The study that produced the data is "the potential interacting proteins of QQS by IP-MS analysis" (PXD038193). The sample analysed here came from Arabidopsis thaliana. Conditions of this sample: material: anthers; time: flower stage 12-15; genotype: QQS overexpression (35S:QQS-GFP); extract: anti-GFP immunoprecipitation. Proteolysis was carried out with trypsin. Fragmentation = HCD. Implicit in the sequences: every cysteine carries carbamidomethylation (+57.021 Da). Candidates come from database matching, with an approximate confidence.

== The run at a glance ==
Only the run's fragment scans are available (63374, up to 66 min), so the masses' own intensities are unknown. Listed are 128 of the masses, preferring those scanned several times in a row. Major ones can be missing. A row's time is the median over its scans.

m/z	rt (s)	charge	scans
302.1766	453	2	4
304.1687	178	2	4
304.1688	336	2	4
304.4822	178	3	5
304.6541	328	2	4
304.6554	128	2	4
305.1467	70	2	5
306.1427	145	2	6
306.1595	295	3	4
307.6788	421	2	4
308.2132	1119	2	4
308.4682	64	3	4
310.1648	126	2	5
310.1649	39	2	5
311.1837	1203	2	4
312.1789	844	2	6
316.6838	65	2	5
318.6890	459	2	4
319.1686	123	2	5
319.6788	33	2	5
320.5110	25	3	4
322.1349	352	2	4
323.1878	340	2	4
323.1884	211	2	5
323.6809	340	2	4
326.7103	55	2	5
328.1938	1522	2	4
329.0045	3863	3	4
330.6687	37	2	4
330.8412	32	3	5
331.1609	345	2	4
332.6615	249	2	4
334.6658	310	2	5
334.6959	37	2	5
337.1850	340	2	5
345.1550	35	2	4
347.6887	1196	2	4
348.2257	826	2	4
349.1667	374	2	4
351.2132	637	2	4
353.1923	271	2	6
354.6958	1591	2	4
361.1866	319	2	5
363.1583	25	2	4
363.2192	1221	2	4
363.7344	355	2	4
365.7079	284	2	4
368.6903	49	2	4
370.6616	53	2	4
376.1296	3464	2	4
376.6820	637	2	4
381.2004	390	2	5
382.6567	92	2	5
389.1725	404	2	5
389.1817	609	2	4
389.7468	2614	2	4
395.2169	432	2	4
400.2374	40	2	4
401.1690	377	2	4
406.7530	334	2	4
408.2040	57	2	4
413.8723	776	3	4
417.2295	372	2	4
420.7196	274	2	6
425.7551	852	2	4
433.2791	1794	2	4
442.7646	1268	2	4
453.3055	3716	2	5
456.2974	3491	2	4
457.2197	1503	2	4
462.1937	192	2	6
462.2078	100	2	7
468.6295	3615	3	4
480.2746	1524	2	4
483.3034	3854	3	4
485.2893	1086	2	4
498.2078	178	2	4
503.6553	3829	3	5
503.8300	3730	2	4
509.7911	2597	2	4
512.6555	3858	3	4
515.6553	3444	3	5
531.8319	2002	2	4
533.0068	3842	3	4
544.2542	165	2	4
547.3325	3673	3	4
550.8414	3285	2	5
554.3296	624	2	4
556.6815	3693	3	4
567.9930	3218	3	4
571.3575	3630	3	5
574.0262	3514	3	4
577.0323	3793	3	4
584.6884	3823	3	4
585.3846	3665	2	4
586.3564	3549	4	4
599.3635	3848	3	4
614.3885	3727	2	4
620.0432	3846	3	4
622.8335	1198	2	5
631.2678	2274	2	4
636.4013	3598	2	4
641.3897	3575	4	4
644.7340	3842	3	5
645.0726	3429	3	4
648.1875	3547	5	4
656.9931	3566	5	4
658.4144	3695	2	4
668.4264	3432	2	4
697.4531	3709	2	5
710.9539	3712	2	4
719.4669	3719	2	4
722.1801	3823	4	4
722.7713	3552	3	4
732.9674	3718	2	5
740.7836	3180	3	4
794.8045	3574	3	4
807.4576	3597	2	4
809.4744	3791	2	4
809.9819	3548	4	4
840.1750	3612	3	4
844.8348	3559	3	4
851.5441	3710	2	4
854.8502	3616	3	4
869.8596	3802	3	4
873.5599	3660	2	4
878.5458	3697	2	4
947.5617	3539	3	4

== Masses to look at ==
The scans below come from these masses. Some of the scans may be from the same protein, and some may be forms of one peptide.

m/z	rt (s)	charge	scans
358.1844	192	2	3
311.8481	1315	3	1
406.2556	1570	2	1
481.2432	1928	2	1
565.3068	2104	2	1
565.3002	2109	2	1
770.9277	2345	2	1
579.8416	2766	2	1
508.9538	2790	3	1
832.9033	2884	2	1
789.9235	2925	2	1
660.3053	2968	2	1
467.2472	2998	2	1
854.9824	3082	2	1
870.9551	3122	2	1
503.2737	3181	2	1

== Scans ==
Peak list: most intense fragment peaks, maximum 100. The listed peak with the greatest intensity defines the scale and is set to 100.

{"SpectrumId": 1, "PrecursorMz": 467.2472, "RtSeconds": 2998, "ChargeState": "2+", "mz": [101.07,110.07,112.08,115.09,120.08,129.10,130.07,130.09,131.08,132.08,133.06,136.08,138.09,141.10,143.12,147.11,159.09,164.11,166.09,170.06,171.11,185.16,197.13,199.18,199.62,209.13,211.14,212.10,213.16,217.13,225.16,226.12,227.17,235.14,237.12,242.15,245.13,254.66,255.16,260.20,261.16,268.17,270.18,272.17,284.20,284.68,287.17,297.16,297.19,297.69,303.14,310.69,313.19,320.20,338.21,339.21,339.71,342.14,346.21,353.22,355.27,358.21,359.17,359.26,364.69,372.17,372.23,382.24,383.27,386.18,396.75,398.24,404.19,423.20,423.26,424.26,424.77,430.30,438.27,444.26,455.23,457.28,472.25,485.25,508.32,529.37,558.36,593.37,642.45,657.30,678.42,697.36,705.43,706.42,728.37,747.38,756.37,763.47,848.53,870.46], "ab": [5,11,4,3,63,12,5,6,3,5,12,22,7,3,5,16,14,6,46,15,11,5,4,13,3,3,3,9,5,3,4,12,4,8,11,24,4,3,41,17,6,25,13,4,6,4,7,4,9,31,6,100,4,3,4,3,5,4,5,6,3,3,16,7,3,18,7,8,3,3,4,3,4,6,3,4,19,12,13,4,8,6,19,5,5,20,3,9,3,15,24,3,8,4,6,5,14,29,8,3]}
First choice: NPFLPQAF
Match probability: 65%
Peak assignments:
101.07 → immonium Q
120.08 → immonium F
166.09 → y1
212.10 → b2
237.12 → y2
342.14 → b3-NH3
359.17 → b3
444.26 → a4
455.23 → b4-NH3
472.25 → b4
697.36 → b6

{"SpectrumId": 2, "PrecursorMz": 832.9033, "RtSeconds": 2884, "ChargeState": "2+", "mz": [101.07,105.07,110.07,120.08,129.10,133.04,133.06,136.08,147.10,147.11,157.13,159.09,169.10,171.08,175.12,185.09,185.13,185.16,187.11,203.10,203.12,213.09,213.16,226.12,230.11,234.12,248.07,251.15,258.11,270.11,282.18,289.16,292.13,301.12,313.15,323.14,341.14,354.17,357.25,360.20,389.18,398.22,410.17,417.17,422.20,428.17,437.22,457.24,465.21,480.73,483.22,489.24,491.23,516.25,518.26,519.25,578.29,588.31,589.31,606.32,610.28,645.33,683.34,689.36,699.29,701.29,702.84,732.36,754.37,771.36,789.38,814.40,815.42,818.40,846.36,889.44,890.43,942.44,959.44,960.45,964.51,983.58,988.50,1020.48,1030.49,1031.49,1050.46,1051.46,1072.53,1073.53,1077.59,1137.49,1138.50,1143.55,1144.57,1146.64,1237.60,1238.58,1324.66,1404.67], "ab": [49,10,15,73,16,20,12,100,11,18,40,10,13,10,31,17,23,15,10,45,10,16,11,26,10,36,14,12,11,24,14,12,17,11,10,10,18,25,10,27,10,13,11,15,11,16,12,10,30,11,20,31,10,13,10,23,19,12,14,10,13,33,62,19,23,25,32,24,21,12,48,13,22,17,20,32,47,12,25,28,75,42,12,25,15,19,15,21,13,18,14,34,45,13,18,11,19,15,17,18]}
First choice: DPQSCLPLAPEFYK
Match probability: 99%
Peak assignments:
101.07 → immonium Q
120.08 → immonium F
129.10 → y1-H2O
133.04 → immonium C(cam)
136.08 → immonium Y
147.11 → y1
185.09 → a2
213.09 → b2
313.15 → a3
323.14 → b3-H2O
341.14 → b3
410.17 → b4-H2O
428.17 → b4
457.24 → y3
683.34 → y5
701.29 → b6
754.37 → y6
964.51 → y8
1077.59 → y9
1324.66 → y11
Probable co-eluting peptide: ALPAGQETDFILVSCTGSGVEANR [z=3] - y1 175.12, b2 185.13, b3 282.18, y2 289.16, y3 360.20, y4 489.24, y5 588.31, y6 645.33, y7 732.36, y8 789.38, y9 890.43, b10 1030.49, y10 1050.46, y11 1137.49

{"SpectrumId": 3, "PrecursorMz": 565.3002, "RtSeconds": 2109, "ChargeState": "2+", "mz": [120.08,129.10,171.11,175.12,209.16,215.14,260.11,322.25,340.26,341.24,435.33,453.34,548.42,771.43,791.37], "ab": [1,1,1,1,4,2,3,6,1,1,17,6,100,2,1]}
First choice: VCVPDGLELK
Match probability: 60%
Peak assignments:
129.10 → y1-H2O
260.11 → b2
771.43 → y7

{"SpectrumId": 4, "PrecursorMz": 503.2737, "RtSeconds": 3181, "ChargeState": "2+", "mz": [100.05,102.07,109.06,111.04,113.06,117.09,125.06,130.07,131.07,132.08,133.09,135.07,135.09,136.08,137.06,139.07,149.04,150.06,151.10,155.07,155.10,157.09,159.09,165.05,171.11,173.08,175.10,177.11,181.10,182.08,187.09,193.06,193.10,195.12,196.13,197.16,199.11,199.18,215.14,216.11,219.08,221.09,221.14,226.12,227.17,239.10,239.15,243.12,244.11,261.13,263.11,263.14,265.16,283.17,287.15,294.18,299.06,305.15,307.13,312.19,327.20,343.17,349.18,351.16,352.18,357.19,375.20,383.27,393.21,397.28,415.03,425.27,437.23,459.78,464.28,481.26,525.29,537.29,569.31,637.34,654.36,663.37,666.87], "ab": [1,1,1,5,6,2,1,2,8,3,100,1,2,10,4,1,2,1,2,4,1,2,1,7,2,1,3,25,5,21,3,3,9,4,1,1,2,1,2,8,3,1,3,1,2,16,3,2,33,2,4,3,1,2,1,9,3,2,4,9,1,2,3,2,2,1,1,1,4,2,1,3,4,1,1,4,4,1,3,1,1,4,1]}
First choice: GWVPTLLGY
Match probability: 98%
Peak assignments:
136.08 → immonium Y
159.09 → immonium W
182.08 → y1
216.11 → a2
221.09 → y2-H2O
239.10 → y2
244.11 → b2
294.18 → int. PTL-H2O
312.19 → int. PTL
343.17 → b3
352.18 → y3
425.27 → int. PTLL
654.36 → b6
663.37 → y6

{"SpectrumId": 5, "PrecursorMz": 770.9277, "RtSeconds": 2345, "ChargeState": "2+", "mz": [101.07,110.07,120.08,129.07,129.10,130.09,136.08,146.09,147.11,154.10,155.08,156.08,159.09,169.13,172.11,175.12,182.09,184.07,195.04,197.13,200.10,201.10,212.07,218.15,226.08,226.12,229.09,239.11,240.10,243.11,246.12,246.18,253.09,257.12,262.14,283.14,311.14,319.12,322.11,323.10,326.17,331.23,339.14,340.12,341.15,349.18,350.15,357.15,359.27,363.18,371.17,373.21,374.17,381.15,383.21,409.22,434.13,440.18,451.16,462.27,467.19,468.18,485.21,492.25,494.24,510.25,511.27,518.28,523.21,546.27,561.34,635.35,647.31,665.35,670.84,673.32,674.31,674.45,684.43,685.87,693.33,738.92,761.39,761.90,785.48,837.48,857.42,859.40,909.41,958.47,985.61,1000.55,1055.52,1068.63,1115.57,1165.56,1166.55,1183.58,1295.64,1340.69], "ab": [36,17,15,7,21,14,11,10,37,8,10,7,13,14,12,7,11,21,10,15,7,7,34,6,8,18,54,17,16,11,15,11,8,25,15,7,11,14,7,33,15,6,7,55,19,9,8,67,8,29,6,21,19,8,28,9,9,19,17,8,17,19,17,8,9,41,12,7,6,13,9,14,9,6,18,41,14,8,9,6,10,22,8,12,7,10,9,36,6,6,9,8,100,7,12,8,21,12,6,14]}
First choice: GLTHM(+15.99)TVTPLDLVK
Match probability: 90%
Peak assignments:
110.07 → immonium H
129.10 → y1-H2O
130.09 → y1-NH3
147.11 → y1
246.18 → y2
359.27 → y3
409.22 → b4
635.35 → y11^2
684.43 → y6
685.87 → y12^2
738.92 → prec-CH4SO^2
785.48 → y7
857.42 → b8
1068.63 → y10-CH4SO

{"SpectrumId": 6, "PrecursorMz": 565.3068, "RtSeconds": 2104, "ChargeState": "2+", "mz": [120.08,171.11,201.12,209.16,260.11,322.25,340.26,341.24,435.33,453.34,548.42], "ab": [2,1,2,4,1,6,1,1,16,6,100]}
First choice: unidentified

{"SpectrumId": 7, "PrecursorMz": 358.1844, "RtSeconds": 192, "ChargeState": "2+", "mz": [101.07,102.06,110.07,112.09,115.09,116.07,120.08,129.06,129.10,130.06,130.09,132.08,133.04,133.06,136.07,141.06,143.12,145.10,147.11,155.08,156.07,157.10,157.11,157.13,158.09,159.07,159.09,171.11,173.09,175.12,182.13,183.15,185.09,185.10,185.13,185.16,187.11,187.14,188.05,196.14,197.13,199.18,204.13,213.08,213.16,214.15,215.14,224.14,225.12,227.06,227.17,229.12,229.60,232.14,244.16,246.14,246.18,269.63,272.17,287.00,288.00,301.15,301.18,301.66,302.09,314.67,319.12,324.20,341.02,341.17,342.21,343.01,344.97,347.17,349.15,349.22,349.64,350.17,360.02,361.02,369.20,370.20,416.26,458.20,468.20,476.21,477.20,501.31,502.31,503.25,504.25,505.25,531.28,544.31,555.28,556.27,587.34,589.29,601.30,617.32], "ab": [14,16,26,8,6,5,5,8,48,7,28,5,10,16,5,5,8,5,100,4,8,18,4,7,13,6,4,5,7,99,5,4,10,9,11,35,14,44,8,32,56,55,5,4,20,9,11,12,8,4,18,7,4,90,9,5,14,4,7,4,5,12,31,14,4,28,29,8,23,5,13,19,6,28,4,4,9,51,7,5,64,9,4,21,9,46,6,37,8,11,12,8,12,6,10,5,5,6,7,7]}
First choice: SPTEPGK
Match probability: 95%
Peak assignments:
102.06 → immonium E
129.10 → y1-H2O
130.09 → y1-NH3
147.11 → y1
157.10 → a2
185.09 → b2
187.11 → y2-NH3
204.13 → y2
301.18 → y3
314.67 → y6^2
531.28 → y5

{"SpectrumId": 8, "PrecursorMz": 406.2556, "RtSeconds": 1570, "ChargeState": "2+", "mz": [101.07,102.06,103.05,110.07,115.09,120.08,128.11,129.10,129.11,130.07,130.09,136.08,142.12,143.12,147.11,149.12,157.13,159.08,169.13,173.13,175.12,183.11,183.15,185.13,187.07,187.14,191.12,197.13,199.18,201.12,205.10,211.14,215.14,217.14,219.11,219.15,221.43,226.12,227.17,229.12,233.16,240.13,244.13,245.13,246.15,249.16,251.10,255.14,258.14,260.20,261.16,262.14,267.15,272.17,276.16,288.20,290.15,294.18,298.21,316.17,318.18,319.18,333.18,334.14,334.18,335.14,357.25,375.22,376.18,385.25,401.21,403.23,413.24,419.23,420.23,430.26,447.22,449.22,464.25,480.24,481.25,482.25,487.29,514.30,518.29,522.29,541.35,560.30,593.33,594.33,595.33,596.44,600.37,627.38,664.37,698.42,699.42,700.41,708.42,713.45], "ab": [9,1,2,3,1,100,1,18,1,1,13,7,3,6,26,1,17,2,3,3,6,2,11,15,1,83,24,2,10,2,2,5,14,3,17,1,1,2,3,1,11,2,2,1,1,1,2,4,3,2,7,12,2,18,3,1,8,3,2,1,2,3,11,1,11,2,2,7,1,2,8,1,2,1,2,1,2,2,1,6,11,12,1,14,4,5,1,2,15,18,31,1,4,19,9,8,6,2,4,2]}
First choice: LALIEPR
Match probability: 90%
Peak assignments:
102.06 → immonium E
129.11 → immonium R
157.13 → a2
175.12 → y1
185.13 → b2
255.14 → y2-NH3
272.17 → y2
298.21 → b3
401.21 → y3
514.30 → y4
627.38 → y5
698.42 → y6

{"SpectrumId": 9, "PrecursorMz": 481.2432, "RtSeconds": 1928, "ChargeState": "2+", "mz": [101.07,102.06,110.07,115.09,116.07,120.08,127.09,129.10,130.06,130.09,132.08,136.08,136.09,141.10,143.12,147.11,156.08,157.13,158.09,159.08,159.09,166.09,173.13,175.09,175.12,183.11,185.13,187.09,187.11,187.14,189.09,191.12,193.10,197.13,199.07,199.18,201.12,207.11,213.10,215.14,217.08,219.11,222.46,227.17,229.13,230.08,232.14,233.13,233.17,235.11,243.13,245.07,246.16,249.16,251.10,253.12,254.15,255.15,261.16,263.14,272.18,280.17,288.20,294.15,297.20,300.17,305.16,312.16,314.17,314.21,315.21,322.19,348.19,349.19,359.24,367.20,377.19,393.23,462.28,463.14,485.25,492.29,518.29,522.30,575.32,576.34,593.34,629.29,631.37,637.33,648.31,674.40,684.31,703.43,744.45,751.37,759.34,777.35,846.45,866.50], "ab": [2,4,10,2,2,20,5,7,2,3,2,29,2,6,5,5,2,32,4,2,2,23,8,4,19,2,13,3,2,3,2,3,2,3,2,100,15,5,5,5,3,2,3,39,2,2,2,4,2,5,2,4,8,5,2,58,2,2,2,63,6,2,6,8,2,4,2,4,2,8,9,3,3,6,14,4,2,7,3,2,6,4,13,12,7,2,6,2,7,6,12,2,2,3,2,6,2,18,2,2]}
First choice: ALEYYFR
Match probability: 95%
Peak assignments:
102.06 → immonium E
120.08 → immonium F
136.08 → immonium Y
157.13 → a2
158.09 → y1-NH3
175.12 → y1
185.13 → b2
305.16 → y2-NH3
314.17 → b3
322.19 → y2
485.25 → y3
648.31 → y4
759.34 → y5-H2O
777.35 → y5
Probable co-eluting peptide: GVHVVTVNDYLAR [z=3] - y2 246.16, b3 294.15, y3 359.24, b4 393.23, b5 492.29, y4 522.30, b6 593.34, y5 637.33, y6 751.37

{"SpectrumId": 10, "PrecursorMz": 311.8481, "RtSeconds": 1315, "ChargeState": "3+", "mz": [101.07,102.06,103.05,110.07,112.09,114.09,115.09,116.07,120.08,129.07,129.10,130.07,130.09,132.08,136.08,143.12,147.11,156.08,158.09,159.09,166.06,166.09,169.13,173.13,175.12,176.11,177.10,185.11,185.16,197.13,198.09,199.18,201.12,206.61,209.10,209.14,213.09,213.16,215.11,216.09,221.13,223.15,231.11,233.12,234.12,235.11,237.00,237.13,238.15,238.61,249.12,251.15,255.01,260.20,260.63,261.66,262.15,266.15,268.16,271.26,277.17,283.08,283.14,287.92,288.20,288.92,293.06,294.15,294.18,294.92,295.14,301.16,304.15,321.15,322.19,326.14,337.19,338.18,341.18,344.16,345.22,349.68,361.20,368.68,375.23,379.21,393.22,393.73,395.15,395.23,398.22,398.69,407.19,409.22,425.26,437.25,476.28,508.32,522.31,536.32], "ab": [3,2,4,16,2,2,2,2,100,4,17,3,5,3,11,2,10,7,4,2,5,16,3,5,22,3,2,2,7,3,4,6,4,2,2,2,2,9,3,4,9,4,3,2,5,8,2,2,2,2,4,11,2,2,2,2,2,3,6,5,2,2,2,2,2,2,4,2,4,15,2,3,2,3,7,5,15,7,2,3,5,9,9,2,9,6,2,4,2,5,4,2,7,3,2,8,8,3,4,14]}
First choice: FLHVVYR
Match probability: 99%
Peak assignments:
110.07 → immonium H
112.09 → immonium R-NH3
120.08 → immonium F
136.08 → immonium Y
158.09 → y1-NH3
175.12 → y1
321.15 → y2-NH3
337.19 → y5^2
338.18 → y2
393.73 → y6^2
437.25 → y3
536.32 → y4

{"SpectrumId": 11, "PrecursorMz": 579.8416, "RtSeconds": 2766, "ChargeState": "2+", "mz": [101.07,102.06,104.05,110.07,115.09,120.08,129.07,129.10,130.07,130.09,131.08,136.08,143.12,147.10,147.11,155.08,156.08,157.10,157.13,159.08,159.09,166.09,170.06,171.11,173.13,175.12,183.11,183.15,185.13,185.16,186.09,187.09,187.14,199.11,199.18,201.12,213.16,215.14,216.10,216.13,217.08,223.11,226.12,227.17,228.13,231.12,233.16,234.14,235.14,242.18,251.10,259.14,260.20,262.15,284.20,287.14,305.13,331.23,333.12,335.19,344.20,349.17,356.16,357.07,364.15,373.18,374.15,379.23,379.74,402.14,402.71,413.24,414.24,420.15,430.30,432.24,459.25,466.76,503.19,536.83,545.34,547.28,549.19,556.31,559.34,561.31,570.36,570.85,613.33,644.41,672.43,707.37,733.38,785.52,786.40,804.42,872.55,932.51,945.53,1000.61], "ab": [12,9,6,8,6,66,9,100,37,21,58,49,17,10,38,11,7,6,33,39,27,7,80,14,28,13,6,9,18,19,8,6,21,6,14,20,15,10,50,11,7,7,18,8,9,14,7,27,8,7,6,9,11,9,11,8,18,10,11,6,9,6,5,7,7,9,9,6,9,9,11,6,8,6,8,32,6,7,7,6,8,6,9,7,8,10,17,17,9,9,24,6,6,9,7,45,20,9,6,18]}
First choice: SAGASILEVALK
Match probability: 99%
Peak assignments:
102.06 → immonium E
129.10 → y1-H2O
130.09 → y1-NH3
131.08 → a2
147.11 → y1
159.08 → b2
216.10 → b3
242.18 → y2-H2O
259.14 → a4
260.20 → y2
287.14 → b4
331.23 → y3
356.16 → b5-H2O
430.30 → y4
559.34 → y5
672.43 → y6
785.52 → y7
872.55 → y8
1000.61 → y10
Probable co-eluting peptide: GLLLFGPPGTGK [z=2] - b2 171.11, b3 284.20, y5 459.25, y6 556.31, y7 613.33

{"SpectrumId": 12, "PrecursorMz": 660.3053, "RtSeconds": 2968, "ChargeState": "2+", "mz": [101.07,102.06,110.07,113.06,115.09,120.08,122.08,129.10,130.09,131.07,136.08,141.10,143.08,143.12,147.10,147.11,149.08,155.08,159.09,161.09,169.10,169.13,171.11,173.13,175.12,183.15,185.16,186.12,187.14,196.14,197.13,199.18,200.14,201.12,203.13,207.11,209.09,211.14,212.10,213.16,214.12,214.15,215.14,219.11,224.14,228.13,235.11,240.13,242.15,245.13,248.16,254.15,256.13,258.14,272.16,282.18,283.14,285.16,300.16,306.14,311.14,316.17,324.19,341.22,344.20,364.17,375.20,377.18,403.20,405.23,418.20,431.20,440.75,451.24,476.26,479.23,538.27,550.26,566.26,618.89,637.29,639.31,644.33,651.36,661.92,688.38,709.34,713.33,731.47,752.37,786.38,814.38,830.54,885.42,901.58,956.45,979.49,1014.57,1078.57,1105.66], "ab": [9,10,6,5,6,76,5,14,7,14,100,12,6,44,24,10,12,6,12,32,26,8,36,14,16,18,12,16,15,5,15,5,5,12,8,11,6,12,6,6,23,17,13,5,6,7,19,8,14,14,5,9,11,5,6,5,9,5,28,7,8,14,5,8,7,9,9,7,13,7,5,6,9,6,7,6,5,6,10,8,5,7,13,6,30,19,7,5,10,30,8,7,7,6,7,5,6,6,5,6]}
First choice: GIEMYSPAFYAA
Match probability: 55%
Peak assignments:
102.06 → immonium E
120.08 → immonium F
136.08 → immonium Y
143.08 → y2-H2O
143.12 → a2
161.09 → y2
171.11 → b2
256.13 → int. SPA
272.16 → a3
300.16 → b3
306.14 → y3-H2O
316.17 → int. PAF
403.20 → int. SPAF
431.20 → b4
479.23 → int. PAFY
639.31 → y6

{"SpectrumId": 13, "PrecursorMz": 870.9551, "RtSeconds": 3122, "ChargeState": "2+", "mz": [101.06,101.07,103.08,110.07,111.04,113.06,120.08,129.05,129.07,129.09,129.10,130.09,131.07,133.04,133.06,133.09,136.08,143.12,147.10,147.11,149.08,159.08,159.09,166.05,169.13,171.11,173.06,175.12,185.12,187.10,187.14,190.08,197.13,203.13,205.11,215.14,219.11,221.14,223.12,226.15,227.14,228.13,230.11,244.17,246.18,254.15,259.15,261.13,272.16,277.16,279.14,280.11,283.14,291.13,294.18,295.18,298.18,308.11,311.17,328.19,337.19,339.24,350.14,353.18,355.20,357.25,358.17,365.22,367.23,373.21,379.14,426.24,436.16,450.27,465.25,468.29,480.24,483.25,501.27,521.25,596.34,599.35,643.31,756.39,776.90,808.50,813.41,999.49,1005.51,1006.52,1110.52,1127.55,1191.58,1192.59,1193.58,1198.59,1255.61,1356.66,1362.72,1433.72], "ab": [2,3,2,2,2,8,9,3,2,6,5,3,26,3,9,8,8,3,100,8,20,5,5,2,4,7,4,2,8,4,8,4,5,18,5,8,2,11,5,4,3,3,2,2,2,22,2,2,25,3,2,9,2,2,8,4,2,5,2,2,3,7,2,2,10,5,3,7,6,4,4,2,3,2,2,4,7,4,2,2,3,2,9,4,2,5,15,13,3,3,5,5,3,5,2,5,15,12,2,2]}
First choice: IGTLTGAQWGLYDAFK
Match probability: 99%
Peak assignments:
101.07 → immonium Q
120.08 → immonium F
129.10 → y1-H2O
130.09 → y1-NH3
136.08 → immonium Y
143.12 → a2
147.11 → y1
159.09 → immonium W
171.11 → b2
230.11 → int. TGA
244.17 → a3
254.15 → b3-H2O
272.16 → b3
294.18 → y2
350.14 → int. YDA
358.17 → int. TGAQ
365.22 → y3
367.23 → b4-H2O
373.21 → int. GTLT
468.29 → b5-H2O
480.24 → y4
596.34 → b7-H2O
643.31 → y5
756.39 → y6
776.90 → y14-H2O^2
813.41 → y7
999.49 → y8
1110.52 → y9-NH3
1127.55 → y9
1198.59 → y10
1255.61 → y11
1356.66 → y12

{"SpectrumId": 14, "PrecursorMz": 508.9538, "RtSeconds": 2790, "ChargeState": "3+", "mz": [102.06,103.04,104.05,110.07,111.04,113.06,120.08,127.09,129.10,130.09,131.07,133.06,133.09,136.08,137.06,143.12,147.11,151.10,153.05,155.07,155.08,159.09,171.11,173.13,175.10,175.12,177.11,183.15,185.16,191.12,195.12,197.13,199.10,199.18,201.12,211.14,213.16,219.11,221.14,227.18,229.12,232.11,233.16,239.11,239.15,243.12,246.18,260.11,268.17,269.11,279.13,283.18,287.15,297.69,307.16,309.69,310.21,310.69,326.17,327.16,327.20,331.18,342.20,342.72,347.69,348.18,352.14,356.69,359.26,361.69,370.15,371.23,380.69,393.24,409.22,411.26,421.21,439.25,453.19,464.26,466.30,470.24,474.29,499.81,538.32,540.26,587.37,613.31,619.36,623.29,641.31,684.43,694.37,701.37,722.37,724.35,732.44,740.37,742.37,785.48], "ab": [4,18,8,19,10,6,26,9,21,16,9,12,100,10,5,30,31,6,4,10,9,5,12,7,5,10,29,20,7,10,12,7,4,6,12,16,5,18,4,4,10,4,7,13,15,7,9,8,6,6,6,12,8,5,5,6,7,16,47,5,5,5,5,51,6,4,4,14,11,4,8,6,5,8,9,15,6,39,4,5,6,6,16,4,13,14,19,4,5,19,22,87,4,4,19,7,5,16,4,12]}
Against scan 5, the neutral mass is about 16.00 Da lighter. The peaks in common include scan 5's b4, y1, y2, y3, y6 and y7.
First choice: GLTHMTVTPLDLVK
Match probability: 99%
Peak assignments:
104.05 → immonium M
110.07 → immonium H
129.10 → y1-H2O
130.09 → y1-NH3
143.12 → a2
147.11 → y1
171.11 → b2
246.18 → y2
326.17 → int. PLD
342.20 → int. LDL
342.72 → y6^2
352.14 → int. THM-H2O
359.26 → y3
361.69 → b7-H2O^2
370.15 → int. THM
393.24 → y7^2
409.22 → b4
411.26 → int. VTPL
421.21 → b8^2
439.25 → int. PLDL
474.29 → y4
538.32 → int. PLDLV
540.26 → b5
587.37 → y5
613.31 → a6
623.29 → b6-H2O
641.31 → b6
684.43 → y6
722.37 → b7-H2O
740.37 → b7
785.48 → y7

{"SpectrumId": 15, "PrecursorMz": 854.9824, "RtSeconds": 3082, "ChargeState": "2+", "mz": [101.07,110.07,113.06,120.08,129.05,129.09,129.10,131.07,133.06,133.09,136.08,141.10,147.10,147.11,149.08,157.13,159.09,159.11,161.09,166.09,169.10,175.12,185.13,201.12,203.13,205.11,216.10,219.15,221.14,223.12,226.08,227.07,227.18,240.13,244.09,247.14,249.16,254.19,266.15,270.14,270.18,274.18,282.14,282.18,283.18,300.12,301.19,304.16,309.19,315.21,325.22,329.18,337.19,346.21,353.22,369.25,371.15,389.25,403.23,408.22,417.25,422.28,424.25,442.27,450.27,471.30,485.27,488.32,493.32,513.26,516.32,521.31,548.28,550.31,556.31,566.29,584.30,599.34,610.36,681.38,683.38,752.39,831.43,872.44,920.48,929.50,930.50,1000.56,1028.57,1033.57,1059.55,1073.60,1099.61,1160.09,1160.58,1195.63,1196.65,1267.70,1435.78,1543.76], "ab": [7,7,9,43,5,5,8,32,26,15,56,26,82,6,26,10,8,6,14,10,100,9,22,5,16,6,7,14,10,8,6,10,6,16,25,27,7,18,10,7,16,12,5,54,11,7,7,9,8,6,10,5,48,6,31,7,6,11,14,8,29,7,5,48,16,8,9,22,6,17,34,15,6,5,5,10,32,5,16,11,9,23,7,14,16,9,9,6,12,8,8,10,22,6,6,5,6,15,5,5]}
First choice: VFVGLPTTGGVAPAPAIAA
Match probability: 99%
Peak assignments:
120.08 → immonium F
161.09 → y2
216.10 → int. TGG
219.15 → a2
240.13 → int. APA
247.14 → b2
266.15 → int. PAP
270.18 → int. VGL
274.18 → y3
282.18 → int. PAI
304.16 → int. FVG
337.19 → int. APAP
346.21 → b3
353.22 → int. APAI
403.23 → b4
417.25 → int. FVGL
442.27 → y5
450.27 → int. PAPAI
488.32 → a5
513.26 → int. PTTGGV
516.32 → b5
521.31 → int. PAPAIA
610.36 → y7
929.50 → b10
930.50 → b10 13C
1028.57 → b11
1099.61 → b12
1267.70 → b14
1435.78 → b16

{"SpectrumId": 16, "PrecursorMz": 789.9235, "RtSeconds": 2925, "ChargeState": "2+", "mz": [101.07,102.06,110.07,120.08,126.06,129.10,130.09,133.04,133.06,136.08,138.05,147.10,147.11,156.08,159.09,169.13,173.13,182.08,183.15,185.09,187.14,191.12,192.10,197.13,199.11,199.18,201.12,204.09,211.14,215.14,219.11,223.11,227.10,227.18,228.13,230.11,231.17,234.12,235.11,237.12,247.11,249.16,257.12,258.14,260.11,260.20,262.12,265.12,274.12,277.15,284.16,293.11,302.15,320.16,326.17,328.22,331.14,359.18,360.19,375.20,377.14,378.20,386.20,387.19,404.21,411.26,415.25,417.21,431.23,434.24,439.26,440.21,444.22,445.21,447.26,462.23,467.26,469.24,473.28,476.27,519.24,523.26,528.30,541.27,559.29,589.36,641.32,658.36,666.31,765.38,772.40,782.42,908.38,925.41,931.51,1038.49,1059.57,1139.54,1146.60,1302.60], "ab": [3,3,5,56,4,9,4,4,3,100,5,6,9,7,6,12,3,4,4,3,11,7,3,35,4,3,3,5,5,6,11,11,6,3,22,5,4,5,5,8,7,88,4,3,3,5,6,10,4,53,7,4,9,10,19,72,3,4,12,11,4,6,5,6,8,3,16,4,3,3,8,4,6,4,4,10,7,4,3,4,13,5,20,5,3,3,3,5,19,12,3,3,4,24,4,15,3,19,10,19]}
First choice: FATLSQDNLLTDIK
Match probability: 90%
Peak assignments:
101.07 → immonium Q
120.08 → immonium F
129.10 → y1-H2O
130.09 → y1-NH3
147.11 → y1
191.12 → a2
219.11 → b2
260.20 → y2
302.15 → b3-H2O
320.16 → b3
476.27 → y4
931.51 → y8
1059.57 → y9
1146.60 → y10

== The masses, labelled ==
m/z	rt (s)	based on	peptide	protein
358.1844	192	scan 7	SPTEPGK	MPT3 (or a close relative)
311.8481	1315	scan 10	FLHVVYR	GLX1
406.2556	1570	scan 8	LALIEPR	DELTA-ADR
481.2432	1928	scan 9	ALEYYFR	ycf3
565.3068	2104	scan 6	no label	-
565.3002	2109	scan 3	VCVPDGLELK (uncertain)	DELTA-ADR, if the peptide is right
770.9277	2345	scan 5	GLTHM(+15.99)TVTPLDLVK	MPT3
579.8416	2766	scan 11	SAGASILEVALK	non-specific serine/threonine protein kinase (A0A7G2EPX0)
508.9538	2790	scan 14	GLTHMTVTPLDLVK	MPT3
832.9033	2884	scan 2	DPQSCLPLAPEFYK	DELTA-ADR
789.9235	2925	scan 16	FATLSQDNLLTDIK	Pleckstrin homology (PH) domain-containing protein (F4JNE2)
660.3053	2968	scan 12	GIEMYSPAFYAA (uncertain)	MPT3, if the peptide is right
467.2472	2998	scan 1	NPFLPQAF (uncertain)	ycf3, if the peptide is right
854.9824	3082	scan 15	VFVGLPTTGGVAPAPAIAA	MPT3
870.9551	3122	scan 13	IGTLTGAQWGLYDAFK	MPT3
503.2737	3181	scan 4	GWVPTLLGY	MPT3

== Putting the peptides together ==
- Scans 2 and 8: 2 peptides of AP-3 complex subunit delta (DELTA-ADR, Q9C744). These scans cover residues 214-227 and 248-254 of its 869 residues. Scan 3 may belong here too.
- Scans 4, 5, 7, 13, 14 and 15: 5 peptides of Mitochondrial phosphate carrier protein 3, mitochondrial (MPT3, Q9FMU6). These scans cover residues 62-68, 90-103, 135-143 and 336-370 of its 375 residues. 1 of the peptides could also come from a close relative. Scan 12 may belong here too.